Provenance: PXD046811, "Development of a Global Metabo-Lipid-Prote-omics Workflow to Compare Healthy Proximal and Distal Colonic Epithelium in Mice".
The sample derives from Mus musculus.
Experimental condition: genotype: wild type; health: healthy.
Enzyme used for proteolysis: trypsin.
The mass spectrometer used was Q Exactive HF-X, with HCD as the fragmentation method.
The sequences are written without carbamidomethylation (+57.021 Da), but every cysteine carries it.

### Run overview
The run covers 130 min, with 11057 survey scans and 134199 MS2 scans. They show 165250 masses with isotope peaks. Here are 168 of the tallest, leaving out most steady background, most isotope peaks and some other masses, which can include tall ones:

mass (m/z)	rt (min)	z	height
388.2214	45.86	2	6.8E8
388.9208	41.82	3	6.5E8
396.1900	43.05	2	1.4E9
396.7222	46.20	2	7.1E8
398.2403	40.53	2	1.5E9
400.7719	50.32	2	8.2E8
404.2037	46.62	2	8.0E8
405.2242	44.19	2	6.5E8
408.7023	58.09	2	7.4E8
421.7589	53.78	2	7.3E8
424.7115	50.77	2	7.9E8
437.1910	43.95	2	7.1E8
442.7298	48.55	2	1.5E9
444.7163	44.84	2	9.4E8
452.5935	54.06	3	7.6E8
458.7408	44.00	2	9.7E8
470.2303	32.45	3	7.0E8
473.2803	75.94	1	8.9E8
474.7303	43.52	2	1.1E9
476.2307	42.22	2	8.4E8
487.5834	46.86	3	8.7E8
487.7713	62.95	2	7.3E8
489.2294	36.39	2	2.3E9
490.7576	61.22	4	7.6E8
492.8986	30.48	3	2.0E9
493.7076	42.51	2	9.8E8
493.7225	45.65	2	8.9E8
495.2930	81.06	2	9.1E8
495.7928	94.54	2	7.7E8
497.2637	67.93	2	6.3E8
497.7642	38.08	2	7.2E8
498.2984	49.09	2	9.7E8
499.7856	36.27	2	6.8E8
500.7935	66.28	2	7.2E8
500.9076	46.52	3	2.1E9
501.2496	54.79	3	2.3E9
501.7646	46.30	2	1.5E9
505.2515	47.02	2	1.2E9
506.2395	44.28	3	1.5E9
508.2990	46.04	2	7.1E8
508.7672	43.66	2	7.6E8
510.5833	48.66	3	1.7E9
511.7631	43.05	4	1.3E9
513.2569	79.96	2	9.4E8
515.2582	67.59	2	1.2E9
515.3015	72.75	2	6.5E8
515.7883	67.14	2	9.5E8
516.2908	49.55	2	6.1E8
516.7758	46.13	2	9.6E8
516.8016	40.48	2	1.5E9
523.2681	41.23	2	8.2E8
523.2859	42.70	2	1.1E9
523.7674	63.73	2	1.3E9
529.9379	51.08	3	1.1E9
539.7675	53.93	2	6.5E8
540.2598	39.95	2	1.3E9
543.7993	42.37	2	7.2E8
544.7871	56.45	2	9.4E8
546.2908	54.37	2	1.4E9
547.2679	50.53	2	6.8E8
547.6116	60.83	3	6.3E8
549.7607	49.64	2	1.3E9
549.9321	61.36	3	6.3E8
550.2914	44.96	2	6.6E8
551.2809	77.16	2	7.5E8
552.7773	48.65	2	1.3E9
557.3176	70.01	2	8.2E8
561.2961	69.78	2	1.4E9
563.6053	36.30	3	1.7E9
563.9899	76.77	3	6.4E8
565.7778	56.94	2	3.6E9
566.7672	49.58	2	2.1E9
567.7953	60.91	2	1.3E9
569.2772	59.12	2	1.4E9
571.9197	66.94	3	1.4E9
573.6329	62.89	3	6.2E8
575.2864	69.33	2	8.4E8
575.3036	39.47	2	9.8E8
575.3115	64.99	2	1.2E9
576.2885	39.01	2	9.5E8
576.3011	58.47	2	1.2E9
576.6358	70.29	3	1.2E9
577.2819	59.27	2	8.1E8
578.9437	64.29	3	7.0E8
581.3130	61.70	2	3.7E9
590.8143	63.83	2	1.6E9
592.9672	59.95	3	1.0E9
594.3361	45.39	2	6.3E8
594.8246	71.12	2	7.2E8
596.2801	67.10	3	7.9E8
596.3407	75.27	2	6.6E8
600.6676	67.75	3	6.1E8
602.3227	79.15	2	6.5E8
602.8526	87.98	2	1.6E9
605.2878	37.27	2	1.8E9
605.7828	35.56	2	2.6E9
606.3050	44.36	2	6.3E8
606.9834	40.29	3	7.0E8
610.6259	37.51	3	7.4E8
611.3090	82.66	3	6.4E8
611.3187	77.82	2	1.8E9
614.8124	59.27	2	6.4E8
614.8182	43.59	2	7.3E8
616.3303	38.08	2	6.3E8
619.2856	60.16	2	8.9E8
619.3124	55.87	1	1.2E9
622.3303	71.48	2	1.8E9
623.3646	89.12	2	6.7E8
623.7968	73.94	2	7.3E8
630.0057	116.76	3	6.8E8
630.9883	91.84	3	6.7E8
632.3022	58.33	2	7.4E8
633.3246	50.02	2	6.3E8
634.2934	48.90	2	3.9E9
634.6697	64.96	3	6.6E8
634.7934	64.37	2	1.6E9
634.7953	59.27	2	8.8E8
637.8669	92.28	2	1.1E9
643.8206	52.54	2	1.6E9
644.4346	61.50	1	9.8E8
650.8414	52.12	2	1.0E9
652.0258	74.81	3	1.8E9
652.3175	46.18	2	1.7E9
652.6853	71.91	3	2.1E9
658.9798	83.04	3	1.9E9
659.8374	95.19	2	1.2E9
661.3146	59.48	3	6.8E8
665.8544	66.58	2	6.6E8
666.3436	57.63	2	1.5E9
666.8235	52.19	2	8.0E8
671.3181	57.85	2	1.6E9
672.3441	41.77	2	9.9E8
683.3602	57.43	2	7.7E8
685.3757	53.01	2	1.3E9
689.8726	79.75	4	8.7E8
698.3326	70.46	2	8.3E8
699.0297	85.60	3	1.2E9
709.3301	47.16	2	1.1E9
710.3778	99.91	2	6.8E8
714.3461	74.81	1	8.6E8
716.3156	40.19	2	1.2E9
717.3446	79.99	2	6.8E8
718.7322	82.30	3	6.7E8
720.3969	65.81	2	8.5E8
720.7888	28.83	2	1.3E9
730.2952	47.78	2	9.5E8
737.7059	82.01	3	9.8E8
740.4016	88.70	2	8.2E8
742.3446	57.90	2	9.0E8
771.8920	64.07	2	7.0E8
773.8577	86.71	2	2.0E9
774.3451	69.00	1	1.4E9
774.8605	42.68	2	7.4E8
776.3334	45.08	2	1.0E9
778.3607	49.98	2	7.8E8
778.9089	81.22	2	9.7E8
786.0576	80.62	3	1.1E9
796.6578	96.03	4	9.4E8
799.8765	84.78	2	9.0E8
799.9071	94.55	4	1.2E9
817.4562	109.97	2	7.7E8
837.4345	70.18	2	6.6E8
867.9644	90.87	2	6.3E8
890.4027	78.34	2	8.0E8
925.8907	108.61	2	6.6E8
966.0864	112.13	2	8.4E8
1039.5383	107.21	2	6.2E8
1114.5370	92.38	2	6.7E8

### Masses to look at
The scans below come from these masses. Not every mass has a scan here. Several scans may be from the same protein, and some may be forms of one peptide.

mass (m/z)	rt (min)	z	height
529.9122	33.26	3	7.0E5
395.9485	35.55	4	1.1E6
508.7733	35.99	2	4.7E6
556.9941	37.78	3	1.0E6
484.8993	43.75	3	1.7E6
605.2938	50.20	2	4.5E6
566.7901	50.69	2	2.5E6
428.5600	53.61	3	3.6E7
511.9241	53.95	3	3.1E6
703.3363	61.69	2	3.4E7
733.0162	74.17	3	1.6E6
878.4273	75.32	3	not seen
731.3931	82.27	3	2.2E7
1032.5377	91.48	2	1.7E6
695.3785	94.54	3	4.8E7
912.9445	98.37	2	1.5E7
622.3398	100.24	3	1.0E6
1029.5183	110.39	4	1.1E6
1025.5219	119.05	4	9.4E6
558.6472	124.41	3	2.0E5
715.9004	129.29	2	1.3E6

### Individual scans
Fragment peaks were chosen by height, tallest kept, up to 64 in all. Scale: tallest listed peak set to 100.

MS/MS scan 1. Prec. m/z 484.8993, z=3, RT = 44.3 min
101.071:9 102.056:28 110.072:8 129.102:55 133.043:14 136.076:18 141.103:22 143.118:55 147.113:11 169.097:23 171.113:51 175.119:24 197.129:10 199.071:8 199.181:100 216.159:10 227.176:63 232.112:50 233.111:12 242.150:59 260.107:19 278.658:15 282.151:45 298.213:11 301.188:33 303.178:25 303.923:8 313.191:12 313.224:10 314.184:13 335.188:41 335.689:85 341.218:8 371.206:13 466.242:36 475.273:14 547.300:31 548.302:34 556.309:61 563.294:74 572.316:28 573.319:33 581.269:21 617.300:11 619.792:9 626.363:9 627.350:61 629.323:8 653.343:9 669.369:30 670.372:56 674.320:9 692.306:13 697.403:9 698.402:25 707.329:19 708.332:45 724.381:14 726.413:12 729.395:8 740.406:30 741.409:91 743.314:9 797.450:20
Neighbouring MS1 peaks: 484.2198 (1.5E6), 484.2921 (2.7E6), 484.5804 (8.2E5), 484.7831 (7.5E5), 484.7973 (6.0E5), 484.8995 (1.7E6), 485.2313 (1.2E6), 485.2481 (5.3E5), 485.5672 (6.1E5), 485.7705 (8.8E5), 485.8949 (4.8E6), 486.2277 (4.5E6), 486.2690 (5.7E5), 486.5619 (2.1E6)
Marked peaks: immonium E = 102.06, immonium Y = 136.08, y1 = 175.12, y5^2 = 282.15, y3 = 303.18, y4 = 466.24, y5 = 563.29, b5 = 617.30, b6 = 674.32
Sequence: KFPEDGSEPYGAR
Estimated probability: 90%
Source protein: Fructose-1,6-bisphosphatase isozyme 2 (Fbp2, P70695)

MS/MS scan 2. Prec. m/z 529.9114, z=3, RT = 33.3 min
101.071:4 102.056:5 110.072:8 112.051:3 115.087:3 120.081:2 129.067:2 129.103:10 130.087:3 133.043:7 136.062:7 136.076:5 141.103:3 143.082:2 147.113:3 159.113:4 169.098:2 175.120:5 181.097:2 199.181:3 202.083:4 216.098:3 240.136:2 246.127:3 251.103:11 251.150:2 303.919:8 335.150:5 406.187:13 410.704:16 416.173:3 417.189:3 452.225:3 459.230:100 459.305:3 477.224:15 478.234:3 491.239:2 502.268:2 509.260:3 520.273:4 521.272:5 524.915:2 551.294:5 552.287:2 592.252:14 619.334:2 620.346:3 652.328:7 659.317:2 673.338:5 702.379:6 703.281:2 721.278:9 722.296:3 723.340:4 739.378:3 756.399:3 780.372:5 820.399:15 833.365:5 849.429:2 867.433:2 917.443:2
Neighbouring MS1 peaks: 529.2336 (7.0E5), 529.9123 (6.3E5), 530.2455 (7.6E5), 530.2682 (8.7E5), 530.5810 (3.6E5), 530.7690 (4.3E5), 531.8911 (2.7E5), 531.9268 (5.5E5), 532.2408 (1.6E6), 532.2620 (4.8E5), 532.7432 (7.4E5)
Marked peaks: immonium Q = 101.07, immonium E = 102.06, immonium H = 110.07, immonium C(cam) = 133.04, y1 = 175.12, b2 = 202.08, y2 = 335.15, y3 = 406.19, y7-H2O^2 = 416.17, b4 = 452.23, y4 = 477.22, b5 = 551.29, y5 = 592.25, y6-H2O = 703.28, b7 = 739.38, b8-H2O = 849.43, b8 = 867.43
Sequence: SNLHVTSQEDAACR
Estimated probability: 99%
Source protein: Sickle tail protein (Skt, A2AQ25)

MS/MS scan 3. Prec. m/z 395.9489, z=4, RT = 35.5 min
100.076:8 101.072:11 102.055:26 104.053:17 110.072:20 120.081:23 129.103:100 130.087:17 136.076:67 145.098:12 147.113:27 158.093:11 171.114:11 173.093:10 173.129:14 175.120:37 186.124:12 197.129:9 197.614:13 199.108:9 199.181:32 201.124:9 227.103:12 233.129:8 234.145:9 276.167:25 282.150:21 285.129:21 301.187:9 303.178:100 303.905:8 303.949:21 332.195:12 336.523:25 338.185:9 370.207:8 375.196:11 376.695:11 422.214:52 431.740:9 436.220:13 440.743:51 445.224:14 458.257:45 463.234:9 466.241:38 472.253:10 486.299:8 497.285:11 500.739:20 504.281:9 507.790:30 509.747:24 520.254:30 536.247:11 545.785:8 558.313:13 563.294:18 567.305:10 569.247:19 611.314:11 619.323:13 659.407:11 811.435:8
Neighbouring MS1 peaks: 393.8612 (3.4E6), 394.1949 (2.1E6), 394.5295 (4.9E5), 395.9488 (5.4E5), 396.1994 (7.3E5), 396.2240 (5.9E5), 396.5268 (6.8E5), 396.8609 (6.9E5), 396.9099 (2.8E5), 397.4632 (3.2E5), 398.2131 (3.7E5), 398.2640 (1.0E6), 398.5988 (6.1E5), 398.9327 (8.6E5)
Against scan 1, this peptide measures about 128.09 Da heavier. Shared peaks include scan 1's y1, y3, y4, y5 and y5^2.
Marked peaks: immonium E = 102.06, immonium F = 120.08, b2^2 = 129.10, immonium Y = 136.08, y1-NH3 = 158.09, y1 = 175.12, y5^2 = 282.15, y3 = 303.18, b8-H2O^2 = 436.22, b8^2 = 445.22, y4 = 466.24, b9-H2O^2 = 500.74, b9^2 = 509.75, y5 = 563.29
Sequence: KKFPEDGSEPYGAR
Estimated probability: 90%
Source protein: Fructose-1,6-bisphosphatase isozyme 2 (Fbp2, P70695)

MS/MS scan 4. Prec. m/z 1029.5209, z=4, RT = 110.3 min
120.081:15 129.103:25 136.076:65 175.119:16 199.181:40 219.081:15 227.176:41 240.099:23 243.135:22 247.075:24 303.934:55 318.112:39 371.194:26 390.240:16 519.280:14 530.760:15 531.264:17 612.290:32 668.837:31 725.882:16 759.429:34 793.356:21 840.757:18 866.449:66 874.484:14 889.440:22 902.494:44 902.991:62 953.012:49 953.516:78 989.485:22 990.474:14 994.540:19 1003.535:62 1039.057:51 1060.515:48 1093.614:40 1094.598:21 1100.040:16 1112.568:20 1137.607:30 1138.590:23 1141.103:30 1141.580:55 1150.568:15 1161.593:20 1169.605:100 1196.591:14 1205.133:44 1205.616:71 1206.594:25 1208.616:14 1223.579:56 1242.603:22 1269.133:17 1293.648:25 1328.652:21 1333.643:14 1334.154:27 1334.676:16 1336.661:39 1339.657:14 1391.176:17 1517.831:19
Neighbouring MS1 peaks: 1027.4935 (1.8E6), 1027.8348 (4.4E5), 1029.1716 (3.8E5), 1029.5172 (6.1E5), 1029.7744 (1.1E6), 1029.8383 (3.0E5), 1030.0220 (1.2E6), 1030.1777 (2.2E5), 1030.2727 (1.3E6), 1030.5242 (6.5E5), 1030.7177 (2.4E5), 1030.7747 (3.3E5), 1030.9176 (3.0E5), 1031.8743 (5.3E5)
Marked peaks: immonium Y = 136.08, y1 = 175.12, a2 = 199.18, internal M(+15.99)A = 219.08, b2 = 227.18, internal IE = 243.14, internal IEQ = 371.19, b3 = 390.24, b4 = 519.28, y13^2 = 759.43, b6 = 793.36, y7 = 866.45, y25^3 = 889.44, y16^2 = 902.49, y16^2+i = 902.99, y17^2 = 953.01, y17^2+i = 953.52, b8 = 989.49, y8 = 994.54, y18^2 = 1003.54, y19^2 = 1039.06, b9 = 1060.52, y9 = 1093.61, y20^2 = 1112.57, y21^2 = 1141.10, y22^2 = 1169.61, y23-NH3^2 = 1196.59, y23^2 = 1205.13, y10 = 1208.62, b10 = 1223.58, y34^3 = 1242.60, y24^2 = 1269.13, y25^2 = 1333.64, y25^2+i = 1334.15, y36^3 = 1334.68, b11 = 1336.66, y13 = 1517.83
Sequence: LLYECNPVAYIIEQAGGM(+15.99)ATTGTQPVLDVKPESIHQR
Estimated probability: 99%
Source protein: Fructose-1,6-bisphosphatase isozyme 2 (Fbp2, P70695)

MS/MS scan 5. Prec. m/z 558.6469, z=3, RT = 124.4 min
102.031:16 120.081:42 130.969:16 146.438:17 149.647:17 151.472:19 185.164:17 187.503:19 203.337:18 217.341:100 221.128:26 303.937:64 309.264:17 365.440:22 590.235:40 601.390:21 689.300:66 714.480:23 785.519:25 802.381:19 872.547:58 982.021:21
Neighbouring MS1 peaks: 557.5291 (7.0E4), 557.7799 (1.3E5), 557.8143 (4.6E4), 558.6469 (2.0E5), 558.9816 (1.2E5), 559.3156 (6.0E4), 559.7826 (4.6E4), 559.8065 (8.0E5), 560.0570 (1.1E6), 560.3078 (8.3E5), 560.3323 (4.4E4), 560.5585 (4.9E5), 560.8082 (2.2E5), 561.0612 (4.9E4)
Marked peaks: b5 = 590.24, y5 = 601.39, b6 = 689.30, y6 = 714.48, y7 = 785.52, b7 = 802.38, y8 = 872.55
Sequence: SRDCAVLSAILDLIK
Estimated probability: 90%
Source protein: ATP-dependent DNA/RNA helicase DHX36 (Dhx36, Q8VHK9)

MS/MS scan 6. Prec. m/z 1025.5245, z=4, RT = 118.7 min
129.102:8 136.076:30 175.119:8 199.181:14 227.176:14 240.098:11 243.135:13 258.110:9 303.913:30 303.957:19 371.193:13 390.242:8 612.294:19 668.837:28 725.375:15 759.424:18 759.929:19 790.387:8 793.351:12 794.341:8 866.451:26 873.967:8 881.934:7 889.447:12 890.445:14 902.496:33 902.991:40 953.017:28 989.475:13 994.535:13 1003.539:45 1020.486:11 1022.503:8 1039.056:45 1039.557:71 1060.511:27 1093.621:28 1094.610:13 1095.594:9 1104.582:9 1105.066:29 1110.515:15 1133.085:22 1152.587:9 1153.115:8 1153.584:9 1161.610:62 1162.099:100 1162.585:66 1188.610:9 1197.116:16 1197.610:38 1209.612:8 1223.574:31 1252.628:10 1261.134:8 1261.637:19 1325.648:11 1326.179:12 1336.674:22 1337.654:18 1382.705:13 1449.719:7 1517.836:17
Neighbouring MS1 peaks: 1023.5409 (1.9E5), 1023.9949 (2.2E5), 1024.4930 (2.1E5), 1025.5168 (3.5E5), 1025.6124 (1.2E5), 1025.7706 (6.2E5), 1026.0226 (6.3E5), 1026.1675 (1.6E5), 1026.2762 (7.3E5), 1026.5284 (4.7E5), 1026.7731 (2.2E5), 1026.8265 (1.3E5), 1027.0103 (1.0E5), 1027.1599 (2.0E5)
Compared with scan 4, the neutral mass is about 15.99 Da lighter. Shared peaks include scan 4's y8, y9, y13, y13^2, y16^2, y17^2, y18^2 and y19^2. Shifted by that mass, divided by the ion's charge: that scan's y20^2 to 1104.58, y21^2 to 1133.09, y22^2 to 1161.61, y23^2 to 1197.12, y24^2 to 1261.13.
Marked peaks: immonium Y = 136.08, y1 = 175.12, a2 = 199.18, b2 = 227.18, internal EQ-H2O = 240.10, internal IE = 243.14, internal EQ = 258.11, internal IEQ = 371.19, b3 = 390.24, y13^2 = 759.42, y13^2+i = 759.93, b6 = 793.35, y7 = 866.45, y15^2 = 873.97, y16^2 = 902.50, y16^2+i = 902.99, y17^2 = 953.02, b8 = 989.48, y8 = 994.54, y18^2 = 1003.54, y19^2 = 1039.06, y19^2+i = 1039.56, b9 = 1060.51, y9 = 1093.62, y20^2 = 1104.58, y21^2 = 1133.09, y22-H2O^2 = 1152.59, y22^2 = 1161.61, y23-NH3^2 = 1188.61, y23^2 = 1197.12, y23^2+i = 1197.61, b10 = 1223.57, y24-NH3^2 = 1252.63, y24^2 = 1261.13, y24^2+i = 1261.64, y25^2 = 1325.65, b11 = 1336.67, b12 = 1449.72, y13 = 1517.84
Sequence: LLYECNPVAYIIEQAGGMATTGTQPVLDVKPESIHQR
Estimated probability: 99%
Source protein: Fructose-1,6-bisphosphatase isozyme 2 (Fbp2, P70695)

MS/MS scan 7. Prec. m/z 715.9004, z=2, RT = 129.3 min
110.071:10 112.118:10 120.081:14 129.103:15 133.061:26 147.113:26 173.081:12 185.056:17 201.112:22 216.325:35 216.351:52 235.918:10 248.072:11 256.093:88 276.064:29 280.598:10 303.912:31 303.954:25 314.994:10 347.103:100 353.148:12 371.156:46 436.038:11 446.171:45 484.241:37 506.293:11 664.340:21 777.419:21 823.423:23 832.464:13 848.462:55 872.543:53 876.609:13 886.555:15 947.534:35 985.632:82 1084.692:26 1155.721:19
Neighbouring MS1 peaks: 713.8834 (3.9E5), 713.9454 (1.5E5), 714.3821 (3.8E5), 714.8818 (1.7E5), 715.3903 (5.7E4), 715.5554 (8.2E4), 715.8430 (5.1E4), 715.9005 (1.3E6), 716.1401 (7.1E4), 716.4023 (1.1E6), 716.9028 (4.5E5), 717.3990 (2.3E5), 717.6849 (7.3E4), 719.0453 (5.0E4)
Compared with scan 5, the neutral mass is about 243.13 Da lighter. Shared peaks include scan 5's y8. Moved by the same mass: that scan's b5 to 347.10 (b3 here), b6 to 446.17 (b4 here).
Marked peaks: y1-H2O = 129.10, y1 = 147.11, a2 = 248.07, b2 = 276.06, b3 = 347.10, b4 = 446.17, y8 = 872.54, y9 = 985.63, y10 = 1084.69, y11 = 1155.72
Sequence: DCAVLSAILDLIK
Estimated probability: 90%
Source protein: ATP-dependent DNA/RNA helicase DHX36 (Dhx36, Q8VHK9)

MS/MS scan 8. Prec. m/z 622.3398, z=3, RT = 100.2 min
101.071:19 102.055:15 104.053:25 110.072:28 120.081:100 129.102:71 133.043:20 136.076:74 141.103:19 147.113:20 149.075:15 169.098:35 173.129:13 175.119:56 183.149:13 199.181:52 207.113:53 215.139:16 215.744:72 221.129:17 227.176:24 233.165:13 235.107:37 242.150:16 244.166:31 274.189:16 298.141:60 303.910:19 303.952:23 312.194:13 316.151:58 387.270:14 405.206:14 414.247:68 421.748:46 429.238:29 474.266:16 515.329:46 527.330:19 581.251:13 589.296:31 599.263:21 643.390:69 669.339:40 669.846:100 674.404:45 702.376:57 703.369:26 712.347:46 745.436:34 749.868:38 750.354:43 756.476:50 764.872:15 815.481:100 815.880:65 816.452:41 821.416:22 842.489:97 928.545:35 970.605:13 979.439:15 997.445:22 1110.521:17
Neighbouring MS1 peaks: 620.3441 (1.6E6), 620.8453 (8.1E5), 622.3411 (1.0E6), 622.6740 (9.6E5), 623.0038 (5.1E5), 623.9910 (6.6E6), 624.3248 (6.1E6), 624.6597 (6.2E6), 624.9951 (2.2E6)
Marked peaks: immonium H = 110.07, immonium F = 120.08, immonium C(cam) = 133.04, y1 = 175.12, internal PLT = 312.19, b7^2 = 405.21, y4 = 414.25, y8^2 = 421.75, y5 = 527.33, b5-H2O = 581.25, b5 = 599.26, b12^2 = 669.85, y6 = 674.40, b6 = 712.35, y7 = 745.44, y8 = 842.49
Sequence: TCHSLLPLTPAFLPAAR
Estimated probability: 99%
Source protein: N-alpha-acetyltransferase 16, NatA auxiliary subunit (Naa16, Q9DBB4)
Likely co-fragmented peptide: DSLIIIDELGR/2 at m/z 622.35, with b3 = 316.15, b4 = 429.24, y4 = 474.27, y5 = 589.30, y6 = 702.38, y8 = 928.55

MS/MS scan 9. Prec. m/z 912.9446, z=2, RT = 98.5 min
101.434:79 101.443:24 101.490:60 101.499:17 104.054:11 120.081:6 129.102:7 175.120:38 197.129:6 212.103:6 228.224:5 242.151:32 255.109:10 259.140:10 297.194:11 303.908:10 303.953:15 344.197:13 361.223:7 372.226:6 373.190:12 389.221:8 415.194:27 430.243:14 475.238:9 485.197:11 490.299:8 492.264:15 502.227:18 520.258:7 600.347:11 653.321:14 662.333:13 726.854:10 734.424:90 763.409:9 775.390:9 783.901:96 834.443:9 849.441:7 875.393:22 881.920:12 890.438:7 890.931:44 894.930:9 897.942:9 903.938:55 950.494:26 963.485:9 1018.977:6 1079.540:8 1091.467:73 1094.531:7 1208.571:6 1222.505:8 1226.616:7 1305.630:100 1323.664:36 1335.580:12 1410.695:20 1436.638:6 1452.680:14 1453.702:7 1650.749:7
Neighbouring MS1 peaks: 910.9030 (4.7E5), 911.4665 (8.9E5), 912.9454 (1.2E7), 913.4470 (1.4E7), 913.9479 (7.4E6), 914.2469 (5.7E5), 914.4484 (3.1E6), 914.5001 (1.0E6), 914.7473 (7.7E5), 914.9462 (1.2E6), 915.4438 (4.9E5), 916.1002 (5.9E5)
Marked peaks: immonium M = 104.05, immonium F = 120.08, y1 = 175.12, y2-NH3 = 259.14, y3-NH3 = 372.23, b3 = 415.19, b4-NH3 = 485.20, y4 = 490.30, b4 = 502.23, y11-H2O^2 = 653.32, y11^2 = 662.33, y6 = 734.42, y13-NH3^2 = 775.39, y13^2 = 783.90, y7 = 849.44, b7 = 875.39, precursor-H2O^2 = 903.94, y8 = 950.49, y9 = 1079.54, b9 = 1091.47, b10 = 1222.51, y10 = 1226.62, y11 = 1323.66, b11 = 1335.58, y12 = 1410.70, b12 = 1436.64, b14 = 1650.75
Sequence: (+42.01)-TDRSPFETDMLTLTR
Estimated probability: 99%
Source protein: Fructose-1,6-bisphosphatase isozyme 2 (Fbp2, P70695)

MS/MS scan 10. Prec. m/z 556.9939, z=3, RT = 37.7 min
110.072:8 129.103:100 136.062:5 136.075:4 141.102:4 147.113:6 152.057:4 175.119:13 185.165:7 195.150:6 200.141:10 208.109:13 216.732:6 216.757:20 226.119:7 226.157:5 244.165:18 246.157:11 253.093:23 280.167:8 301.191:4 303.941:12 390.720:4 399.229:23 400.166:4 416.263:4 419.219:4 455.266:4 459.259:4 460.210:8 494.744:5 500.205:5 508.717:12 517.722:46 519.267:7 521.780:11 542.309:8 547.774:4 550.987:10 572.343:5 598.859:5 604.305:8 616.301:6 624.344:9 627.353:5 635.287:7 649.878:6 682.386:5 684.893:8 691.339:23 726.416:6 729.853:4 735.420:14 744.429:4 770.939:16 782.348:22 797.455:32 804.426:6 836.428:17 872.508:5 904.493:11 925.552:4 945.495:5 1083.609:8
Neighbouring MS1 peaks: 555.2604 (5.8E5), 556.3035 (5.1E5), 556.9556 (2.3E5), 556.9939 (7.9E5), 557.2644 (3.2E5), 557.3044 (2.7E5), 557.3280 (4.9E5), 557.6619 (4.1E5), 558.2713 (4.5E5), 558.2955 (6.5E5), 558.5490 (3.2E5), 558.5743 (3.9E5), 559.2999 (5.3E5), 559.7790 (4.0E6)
Marked peaks: y1-H2O = 129.10, y1 = 147.11, b2 = 200.14, y2-H2O = 226.16, y2 = 244.17, b3 = 301.19, y7-NH3^2 = 390.72, y7^2 = 399.23, b5-H2O = 455.27, y4 = 459.26, y10^2 = 542.31, precursor-H2O^3 = 550.99, y5 = 572.34, y11^2 = 598.86, y6-H2O = 682.39, y13^2 = 684.89, b8-H2O = 726.42, y14^2 = 735.42, b8 = 744.43, y15^2 = 770.94, y7 = 797.46, b9 = 872.51, y8 = 925.55, y10 = 1083.61
Sequence: KATATISAKPQITNPK
Estimated probability: 99%
Source protein: WW domain-binding protein 11 (Wbp11, Q923D5)

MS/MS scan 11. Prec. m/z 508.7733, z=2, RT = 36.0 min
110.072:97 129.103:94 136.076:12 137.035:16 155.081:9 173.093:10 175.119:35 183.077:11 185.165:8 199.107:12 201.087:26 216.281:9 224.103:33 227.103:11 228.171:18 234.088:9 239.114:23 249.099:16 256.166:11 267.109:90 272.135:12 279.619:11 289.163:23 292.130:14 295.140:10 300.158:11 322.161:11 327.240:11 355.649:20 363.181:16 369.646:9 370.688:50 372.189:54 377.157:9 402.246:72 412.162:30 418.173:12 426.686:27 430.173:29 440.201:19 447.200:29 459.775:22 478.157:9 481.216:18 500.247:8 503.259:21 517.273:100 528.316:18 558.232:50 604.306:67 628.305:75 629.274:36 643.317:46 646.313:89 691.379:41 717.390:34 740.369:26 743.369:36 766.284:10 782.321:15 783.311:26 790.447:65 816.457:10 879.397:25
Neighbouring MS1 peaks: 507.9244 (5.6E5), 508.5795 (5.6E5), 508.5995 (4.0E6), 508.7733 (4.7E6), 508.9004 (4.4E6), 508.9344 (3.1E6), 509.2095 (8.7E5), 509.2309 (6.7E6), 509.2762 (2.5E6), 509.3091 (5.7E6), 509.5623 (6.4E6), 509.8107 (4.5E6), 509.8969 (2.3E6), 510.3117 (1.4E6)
Marked peaks: a2 = 173.09, y1 = 175.12, b2-H2O = 183.08, b2 = 201.09, b3 = 300.16, y4 = 503.26, y5 = 604.31, y6 = 717.39, y7 = 816.46
Sequence: EAVITAQER
Estimated probability: 90%
Source protein: Fructose-1,6-bisphosphatase isozyme 2 (Fbp2, P70695)
Likely co-fragmented peptide: VKVYGPGVAK/2 at m/z 509.31, with b2 = 228.17, b3 = 327.24, y6 = 528.32, y7 = 691.38, y8 = 790.45

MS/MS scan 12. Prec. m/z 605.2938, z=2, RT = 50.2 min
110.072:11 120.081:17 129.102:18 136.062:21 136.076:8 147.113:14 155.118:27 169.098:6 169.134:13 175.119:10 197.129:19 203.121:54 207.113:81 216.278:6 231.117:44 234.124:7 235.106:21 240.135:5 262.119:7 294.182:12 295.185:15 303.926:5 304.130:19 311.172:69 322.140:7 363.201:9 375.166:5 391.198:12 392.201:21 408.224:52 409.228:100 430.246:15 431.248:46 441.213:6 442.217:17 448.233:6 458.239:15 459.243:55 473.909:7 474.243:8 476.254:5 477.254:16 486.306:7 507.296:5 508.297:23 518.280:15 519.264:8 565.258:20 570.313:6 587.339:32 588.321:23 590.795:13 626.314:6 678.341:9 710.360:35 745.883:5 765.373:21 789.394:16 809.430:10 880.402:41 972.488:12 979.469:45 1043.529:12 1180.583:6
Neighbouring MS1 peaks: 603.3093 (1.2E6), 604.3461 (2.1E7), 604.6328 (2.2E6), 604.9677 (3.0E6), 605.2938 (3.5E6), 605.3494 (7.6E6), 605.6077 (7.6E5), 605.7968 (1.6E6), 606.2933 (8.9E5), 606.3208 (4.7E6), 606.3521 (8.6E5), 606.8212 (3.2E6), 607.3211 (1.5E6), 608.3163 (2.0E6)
Marked peaks: y1 = 175.12, a2 = 203.12, b2 = 231.12, y3 = 363.20, y5 = 565.26, y6 = 678.34, y7 = 765.37, y8 = 880.40, y9 = 979.47
Sequence: VMVDSISDTSR
Estimated probability: 99%
Source protein: Sickle tail protein (Skt, A2AQ25)
Likely co-fragmented peptide: SFSAPAAHAYGHETPLR/3 at m/z 604.63, with b2 = 235.11, b3 = 322.14, y4 = 486.31, y7 = 809.43, y8 = 972.49, y9 = 1043.53, y10 = 1180.58

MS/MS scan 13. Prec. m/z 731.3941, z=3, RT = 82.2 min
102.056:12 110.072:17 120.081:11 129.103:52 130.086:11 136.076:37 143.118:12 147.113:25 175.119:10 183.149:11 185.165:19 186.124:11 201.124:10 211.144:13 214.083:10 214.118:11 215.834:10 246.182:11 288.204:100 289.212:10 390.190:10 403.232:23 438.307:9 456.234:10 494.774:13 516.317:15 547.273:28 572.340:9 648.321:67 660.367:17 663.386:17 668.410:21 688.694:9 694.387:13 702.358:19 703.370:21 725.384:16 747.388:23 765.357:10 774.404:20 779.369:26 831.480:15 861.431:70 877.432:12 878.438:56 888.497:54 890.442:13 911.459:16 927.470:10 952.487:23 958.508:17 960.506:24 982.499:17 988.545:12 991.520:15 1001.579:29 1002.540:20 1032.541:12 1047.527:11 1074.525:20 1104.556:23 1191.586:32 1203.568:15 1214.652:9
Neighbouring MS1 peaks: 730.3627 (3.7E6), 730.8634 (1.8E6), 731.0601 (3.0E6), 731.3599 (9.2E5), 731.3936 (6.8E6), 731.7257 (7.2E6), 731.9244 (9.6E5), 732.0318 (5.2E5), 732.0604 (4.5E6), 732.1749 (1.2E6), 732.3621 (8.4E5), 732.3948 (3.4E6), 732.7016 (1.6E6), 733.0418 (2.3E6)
Marked peaks: immonium E = 102.06, y1-H2O = 129.10, y1-NH3 = 130.09, immonium Y = 136.08, y1 = 147.11, y2 = 246.18, y5 = 547.27, y6 = 648.32, b7 = 668.41, y21^3 = 688.69, precursor-H2O^3 = 725.38, y7 = 747.39, b8 = 831.48, y8 = 861.43, b9 = 888.50, y9 = 960.51, b10 = 1001.58, y21^2 = 1032.54, y10 = 1047.53, y11 = 1104.56, y12 = 1191.59, b13-H2O = 1214.65
Sequence: KAGLANLYGISGSVNVTGDEVK
Estimated probability: 99%
Source protein: Fructose-1,6-bisphosphatase isozyme 2 (Fbp2, P70695)

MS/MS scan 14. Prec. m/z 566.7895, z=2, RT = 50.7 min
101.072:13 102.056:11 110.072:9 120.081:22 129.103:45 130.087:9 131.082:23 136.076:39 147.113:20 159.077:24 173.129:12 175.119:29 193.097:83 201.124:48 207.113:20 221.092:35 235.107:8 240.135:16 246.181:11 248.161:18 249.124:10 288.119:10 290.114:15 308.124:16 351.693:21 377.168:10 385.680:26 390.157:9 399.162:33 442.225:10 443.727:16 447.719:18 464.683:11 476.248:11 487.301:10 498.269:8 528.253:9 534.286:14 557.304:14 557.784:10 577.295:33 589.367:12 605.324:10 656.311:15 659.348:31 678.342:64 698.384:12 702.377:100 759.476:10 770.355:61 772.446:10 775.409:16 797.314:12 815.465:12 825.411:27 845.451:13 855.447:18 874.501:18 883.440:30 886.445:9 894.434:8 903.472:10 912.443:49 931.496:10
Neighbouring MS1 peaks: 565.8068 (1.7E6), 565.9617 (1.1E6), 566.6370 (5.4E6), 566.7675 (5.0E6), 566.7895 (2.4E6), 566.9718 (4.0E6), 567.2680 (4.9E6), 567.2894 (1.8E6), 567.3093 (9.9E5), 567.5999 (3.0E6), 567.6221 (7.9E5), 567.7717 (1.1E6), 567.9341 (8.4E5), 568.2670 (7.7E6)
Marked peaks: immonium E = 102.06, immonium H = 110.07, immonium F = 120.08, y1-H2O = 129.10, y1-NH3 = 130.09, a2 = 131.08, y1 = 147.11, b2 = 159.08, y2 = 246.18, b3 = 288.12, y4 = 498.27, precursor-H2O^2 = 557.78, y6 = 698.38, y7 = 845.45
Sequence: SAEFSIHDVK
Estimated probability: 90%
Source protein: Sickle tail protein (Skt, A2AQ25)
Likely co-fragmented peptide: DGRGAAQNIIPASTGAAK/3 at m/z 566.64, with b6 = 528.25, y6 = 534.29, y7 = 605.32, b7 = 656.31, y8 = 702.38, b8 = 770.36, y9 = 815.47, b9 = 883.44

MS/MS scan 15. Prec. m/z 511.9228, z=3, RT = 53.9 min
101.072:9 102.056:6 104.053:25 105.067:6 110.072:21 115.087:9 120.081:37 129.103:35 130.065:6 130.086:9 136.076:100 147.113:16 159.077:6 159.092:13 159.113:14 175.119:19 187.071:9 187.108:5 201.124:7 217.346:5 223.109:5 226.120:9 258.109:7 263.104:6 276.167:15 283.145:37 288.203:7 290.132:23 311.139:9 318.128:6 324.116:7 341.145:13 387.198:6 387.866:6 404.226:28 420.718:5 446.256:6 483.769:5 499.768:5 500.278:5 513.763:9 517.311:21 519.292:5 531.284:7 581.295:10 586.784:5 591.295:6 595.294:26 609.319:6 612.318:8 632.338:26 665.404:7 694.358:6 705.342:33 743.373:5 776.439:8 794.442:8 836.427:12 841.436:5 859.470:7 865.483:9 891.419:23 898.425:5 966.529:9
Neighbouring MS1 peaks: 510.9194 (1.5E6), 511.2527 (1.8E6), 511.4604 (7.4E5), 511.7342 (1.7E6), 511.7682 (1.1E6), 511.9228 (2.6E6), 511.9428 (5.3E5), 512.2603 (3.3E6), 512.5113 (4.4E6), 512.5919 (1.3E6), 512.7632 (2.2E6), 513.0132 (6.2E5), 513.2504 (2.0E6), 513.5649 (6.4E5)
Marked peaks: immonium Q = 101.07, immonium E = 102.06, immonium F = 120.08, y1-H2O = 129.10, y1-NH3 = 130.09, immonium Y = 136.08, y1 = 147.11, internal DAA = 258.11, a2 = 283.15, b2 = 311.14, y8^2 = 483.77, y9^2 = 519.29, y11^2 = 612.32, y5 = 665.40, y6-H2O = 776.44, y6 = 794.44, y7 = 865.48, y8 = 966.53
Sequence: YFDAATAEYVQKK
Estimated probability: 99%
Source protein: Fructose-1,6-bisphosphatase isozyme 2 (Fbp2, P70695)

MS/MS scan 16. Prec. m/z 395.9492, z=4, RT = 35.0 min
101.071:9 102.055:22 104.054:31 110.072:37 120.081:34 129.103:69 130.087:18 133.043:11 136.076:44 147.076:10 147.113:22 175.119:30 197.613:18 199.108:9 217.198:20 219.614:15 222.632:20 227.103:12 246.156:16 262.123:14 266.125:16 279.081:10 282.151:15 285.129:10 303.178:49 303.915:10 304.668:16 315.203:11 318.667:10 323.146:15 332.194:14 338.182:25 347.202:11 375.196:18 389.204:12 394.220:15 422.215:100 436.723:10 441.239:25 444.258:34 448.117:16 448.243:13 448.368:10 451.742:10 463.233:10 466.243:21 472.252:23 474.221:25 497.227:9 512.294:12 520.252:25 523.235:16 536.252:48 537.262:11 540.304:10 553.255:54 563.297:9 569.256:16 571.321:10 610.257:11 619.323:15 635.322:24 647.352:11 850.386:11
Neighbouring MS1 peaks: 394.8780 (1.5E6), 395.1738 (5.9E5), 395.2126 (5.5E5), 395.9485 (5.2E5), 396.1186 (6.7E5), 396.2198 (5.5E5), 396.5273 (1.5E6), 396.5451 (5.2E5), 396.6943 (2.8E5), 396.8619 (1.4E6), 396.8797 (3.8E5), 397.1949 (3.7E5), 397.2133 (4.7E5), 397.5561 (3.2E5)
The same precursor as scan 3. Recurring here: scan 3's b2^2, y1, y3, y4, y5 and y5^2.
Marked peaks: immonium E = 102.06, immonium F = 120.08, b2^2 = 129.10, immonium Y = 136.08, y1 = 175.12, y2 = 246.16, y5^2 = 282.15, y3 = 303.18, y4 = 466.24, y5 = 563.30
Sequence: KKFPEDGSEPYGAR
Estimated probability: 90%
Source protein: Fructose-1,6-bisphosphatase isozyme 2 (Fbp2, P70695)

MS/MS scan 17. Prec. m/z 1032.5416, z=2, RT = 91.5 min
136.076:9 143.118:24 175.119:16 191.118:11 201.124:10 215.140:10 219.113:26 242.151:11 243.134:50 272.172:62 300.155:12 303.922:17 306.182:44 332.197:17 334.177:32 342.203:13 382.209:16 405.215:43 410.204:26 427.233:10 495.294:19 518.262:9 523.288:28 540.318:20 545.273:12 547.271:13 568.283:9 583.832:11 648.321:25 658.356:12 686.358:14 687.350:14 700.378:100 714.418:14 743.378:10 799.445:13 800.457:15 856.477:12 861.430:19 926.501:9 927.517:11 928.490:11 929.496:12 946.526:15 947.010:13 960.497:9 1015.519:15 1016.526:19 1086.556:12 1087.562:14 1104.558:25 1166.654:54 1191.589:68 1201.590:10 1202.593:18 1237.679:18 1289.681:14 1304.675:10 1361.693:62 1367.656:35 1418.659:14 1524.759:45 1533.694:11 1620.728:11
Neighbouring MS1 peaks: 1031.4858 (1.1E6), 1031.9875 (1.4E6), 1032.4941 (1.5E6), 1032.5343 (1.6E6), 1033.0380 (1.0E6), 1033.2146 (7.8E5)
Relative to scan 13, this peptide measures about 128.09 Da lighter. The peaks in common include scan 13's y5, y6, y8 and y12. Moved by the same mass: scan 13's b7 to 540.32 (b6 here).
Marked peaks: immonium Y = 136.08, b3 = 242.15, internal LYG = 334.18, b5-NH3 = 410.20, b5 = 427.23, b6-NH3 = 523.29, b6 = 540.32, y5 = 547.27, y6 = 648.32, b7-NH3 = 686.36, b8-NH3 = 743.38, y8 = 861.43, b12-H2O = 1086.56, b12-NH3 = 1087.56, b12 = 1104.56, y12 = 1191.59, y13 = 1304.68, y14 = 1361.69, y15 = 1524.76
Sequence: AGLANLYGISGSVNVTGDEVK
Estimated probability: 90%
Source protein: Fructose-1,6-bisphosphatase isozyme 2 (Fbp2, P70695)
Likely co-fragmented peptide: LEVTSDSEDASEVPEWLR/2 at m/z 1031.49, with y1 = 175.12, b2 = 243.13, b3 = 342.20, y5 = 700.38, y6 = 799.45, y7 = 928.49, y8 = 1015.52, y10 = 1201.59

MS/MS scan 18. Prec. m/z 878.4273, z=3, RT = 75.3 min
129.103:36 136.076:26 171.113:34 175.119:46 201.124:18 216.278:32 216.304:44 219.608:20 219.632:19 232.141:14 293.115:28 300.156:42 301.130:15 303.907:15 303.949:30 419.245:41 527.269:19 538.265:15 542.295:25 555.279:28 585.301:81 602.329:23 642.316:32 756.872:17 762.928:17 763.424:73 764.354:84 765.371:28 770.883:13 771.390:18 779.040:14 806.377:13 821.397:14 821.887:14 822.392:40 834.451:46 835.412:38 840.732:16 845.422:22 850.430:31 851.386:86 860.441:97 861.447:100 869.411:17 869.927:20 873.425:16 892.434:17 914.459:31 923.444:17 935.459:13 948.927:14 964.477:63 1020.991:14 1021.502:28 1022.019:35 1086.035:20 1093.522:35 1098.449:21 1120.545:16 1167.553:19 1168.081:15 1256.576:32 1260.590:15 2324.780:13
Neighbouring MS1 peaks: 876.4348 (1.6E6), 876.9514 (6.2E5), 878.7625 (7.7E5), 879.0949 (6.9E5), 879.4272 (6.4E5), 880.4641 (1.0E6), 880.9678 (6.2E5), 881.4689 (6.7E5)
Marked peaks: immonium Y = 136.08, b2 = 171.11, y1 = 175.12, b3 = 300.16, y4 = 538.27, y6 = 764.35, b13^2 = 770.88, b13^2+i = 771.39, b14^2 = 835.41, y21^3 = 840.73, y7 = 851.39, y15^2 = 914.46, b16^2 = 935.46, y8 = 964.48, b9 = 1021.50, y18^2 = 1086.04, y9 = 1093.52, b10 = 1120.55, y19^2 = 1167.55, y10 = 1256.58, y21^2 = 1260.59
Sequence: LGEYEDVSKVEKYEISPEAYER
Estimated probability: 99%
Source protein: Tubulin-folding cofactor B (Tbcb, Q9D1E6)

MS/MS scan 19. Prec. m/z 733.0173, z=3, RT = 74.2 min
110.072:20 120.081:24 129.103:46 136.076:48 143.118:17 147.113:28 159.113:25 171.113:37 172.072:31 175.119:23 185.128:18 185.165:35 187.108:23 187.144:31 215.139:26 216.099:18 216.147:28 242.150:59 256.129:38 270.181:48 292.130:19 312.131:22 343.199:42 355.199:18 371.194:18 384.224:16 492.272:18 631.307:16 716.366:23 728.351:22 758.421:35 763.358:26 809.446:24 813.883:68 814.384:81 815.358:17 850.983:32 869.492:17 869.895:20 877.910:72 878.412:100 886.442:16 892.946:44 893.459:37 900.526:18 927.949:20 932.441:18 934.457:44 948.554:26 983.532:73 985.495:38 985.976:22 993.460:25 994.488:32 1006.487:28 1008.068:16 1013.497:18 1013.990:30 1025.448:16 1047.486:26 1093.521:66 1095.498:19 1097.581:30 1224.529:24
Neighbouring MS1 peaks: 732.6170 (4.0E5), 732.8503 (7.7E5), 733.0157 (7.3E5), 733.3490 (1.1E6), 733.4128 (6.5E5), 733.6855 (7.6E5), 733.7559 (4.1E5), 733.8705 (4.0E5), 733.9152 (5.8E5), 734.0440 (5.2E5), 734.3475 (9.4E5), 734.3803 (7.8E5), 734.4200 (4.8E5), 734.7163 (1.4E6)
Marked peaks: immonium Y = 136.08, b2 = 172.07, y1 = 175.12, b4-H2O = 312.13, y12^2 = 763.36, y13^2 = 813.88, y13^2+i = 814.38, y14^2 = 877.91, y14^2+i = 878.41, y15^2 = 934.46, y17^2 = 1013.50, y17^2+i = 1013.99, y8 = 1025.45
Sequence: NGGTLQTCALRPMCIYGER
Estimated probability: 90%
Source protein: 3 beta-hydroxysteroid dehydrogenase/Delta 5-->4-isomerase type 2 (Hsd3b2, P26149) (or a close relative)

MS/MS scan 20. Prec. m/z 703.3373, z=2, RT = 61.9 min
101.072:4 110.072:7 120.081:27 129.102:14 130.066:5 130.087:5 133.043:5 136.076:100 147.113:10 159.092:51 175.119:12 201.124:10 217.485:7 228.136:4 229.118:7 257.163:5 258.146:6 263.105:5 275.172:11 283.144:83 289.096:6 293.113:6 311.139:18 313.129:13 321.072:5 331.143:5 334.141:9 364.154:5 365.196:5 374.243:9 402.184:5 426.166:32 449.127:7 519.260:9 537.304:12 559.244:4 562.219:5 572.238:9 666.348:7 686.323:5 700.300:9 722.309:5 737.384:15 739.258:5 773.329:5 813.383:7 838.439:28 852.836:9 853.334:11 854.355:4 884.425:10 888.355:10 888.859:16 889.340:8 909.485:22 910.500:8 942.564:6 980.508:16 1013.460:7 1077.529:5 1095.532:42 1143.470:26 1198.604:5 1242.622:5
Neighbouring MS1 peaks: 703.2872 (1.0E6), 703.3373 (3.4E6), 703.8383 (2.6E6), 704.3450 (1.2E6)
Relative to scan 15, the neutral mass is about 128.09 Da lighter. The peaks in common include that scan's b2 and y1. Shifted by that mass: scan 15's y5 to 537.30 (y4 here), y6 to 666.35 (y5 here), y7 to 737.38 (y6 here), y8 to 838.44 (y7 here).
Marked peaks: immonium Q = 101.07, immonium F = 120.08, y1-H2O = 129.10, y1-NH3 = 130.09, immonium Y = 136.08, y1 = 147.11, internal VQ = 228.14, y2-H2O = 257.16, y2-NH3 = 258.15, internal FD = 263.11, y2 = 275.17, a2 = 283.14, internal EY = 293.11, b2 = 311.14, internal FDA = 334.14, internal AEY = 364.15, y3 = 374.24, b3 = 426.17, y4 = 537.30, y5 = 666.35, b7-H2O = 722.31, y6 = 737.38, y7 = 838.44, y9 = 980.51, y10-H2O = 1077.53, y10 = 1095.53
Sequence: YFDAATAEYVQK
Estimated probability: 99%
Source protein: Fructose-1,6-bisphosphatase isozyme 2 (Fbp2, P70695)

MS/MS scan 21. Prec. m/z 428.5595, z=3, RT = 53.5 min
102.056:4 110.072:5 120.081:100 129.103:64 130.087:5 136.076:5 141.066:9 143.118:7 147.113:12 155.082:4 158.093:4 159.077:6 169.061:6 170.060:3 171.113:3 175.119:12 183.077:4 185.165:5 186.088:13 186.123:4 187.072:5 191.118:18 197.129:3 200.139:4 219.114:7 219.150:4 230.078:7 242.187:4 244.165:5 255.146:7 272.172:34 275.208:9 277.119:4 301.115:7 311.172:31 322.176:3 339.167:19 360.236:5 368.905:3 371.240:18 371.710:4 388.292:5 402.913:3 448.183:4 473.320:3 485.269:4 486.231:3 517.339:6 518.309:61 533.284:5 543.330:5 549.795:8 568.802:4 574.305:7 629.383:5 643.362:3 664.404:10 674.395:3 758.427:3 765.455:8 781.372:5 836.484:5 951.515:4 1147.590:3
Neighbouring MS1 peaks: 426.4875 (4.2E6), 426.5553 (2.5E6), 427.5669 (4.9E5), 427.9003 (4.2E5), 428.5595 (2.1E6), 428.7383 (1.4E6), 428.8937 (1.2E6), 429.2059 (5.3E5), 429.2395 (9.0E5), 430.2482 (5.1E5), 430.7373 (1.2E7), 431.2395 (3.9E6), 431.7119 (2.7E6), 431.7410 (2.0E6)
Marked peaks: immonium F = 120.08, y1-H2O = 129.10, y1-NH3 = 130.09, immonium Y = 136.08, y1 = 147.11, a2 = 158.09, b2-NH3 = 169.06, b2 = 186.09, y2 = 244.17, y10^2 = 549.80, y9 = 951.52
Sequence: QGFAYSTATIPK
Estimated probability: 90%
Source protein: a variant or close relative of Sickle tail protein (Skt, A2AQ25)

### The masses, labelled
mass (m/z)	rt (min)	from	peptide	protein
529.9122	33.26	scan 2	SNLHVTSQEDAACR	Skt
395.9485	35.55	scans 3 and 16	KKFPEDGSEPYGAR	Fbp2
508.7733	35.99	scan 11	EAVITAQER	Fbp2
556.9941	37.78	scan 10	KATATISAKPQITNPK	Wbp11
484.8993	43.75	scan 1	KFPEDGSEPYGAR	Fbp2
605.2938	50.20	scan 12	VMVDSISDTSR	Skt
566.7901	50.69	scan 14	SAEFSIHDVK	Skt
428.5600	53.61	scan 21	QGFAYSTATIPK	a variant or close relative of Skt
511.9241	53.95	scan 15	YFDAATAEYVQKK	Fbp2
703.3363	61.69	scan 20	YFDAATAEYVQK	Fbp2
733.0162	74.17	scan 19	NGGTLQTCALRPMCIYGER	Hsd3b2 (or a close relative)
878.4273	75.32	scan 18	LGEYEDVSKVEKYEISPEAYER	Tbcb
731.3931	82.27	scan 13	KAGLANLYGISGSVNVTGDEVK	Fbp2
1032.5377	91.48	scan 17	AGLANLYGISGSVNVTGDEVK	Fbp2
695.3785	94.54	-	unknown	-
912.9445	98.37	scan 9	(+42.01)-TDRSPFETDMLTLTR	Fbp2
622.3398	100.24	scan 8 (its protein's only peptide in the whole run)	TCHSLLPLTPAFLPAAR	Naa16 (rests on one peptide)
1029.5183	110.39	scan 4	LLYECNPVAYIIEQAGGM(+15.99)ATTGTQPVLDVKPESIHQR	Fbp2
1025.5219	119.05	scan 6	LLYECNPVAYIIEQAGGMATTGTQPVLDVKPESIHQR	Fbp2
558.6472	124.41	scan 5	SRDCAVLSAILDLIK	Dhx36
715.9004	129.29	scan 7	DCAVLSAILDLIK	Dhx36

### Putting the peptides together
- Scans 1, 3, 4, 6, 9, 11, 13, 15, 16, 17 and 20: 9 peptides of Fructose-1,6-bisphosphatase isozyme 2 (Fbp2, P70695). These scans cover residues 2-16, 51-72, 102-110, 219-244 and 278-314 of its 339 residues.
- Scans 2, 12, 14 and 21: 4 peptides of Sickle tail protein (Skt, A2AQ25) or of its close relatives.
- Scans 5 and 7: 2 peptides of ATP-dependent DNA/RNA helicase DHX36 (Dhx36, Q8VHK9). These scans cover residues 967-981 of its 1001 residues.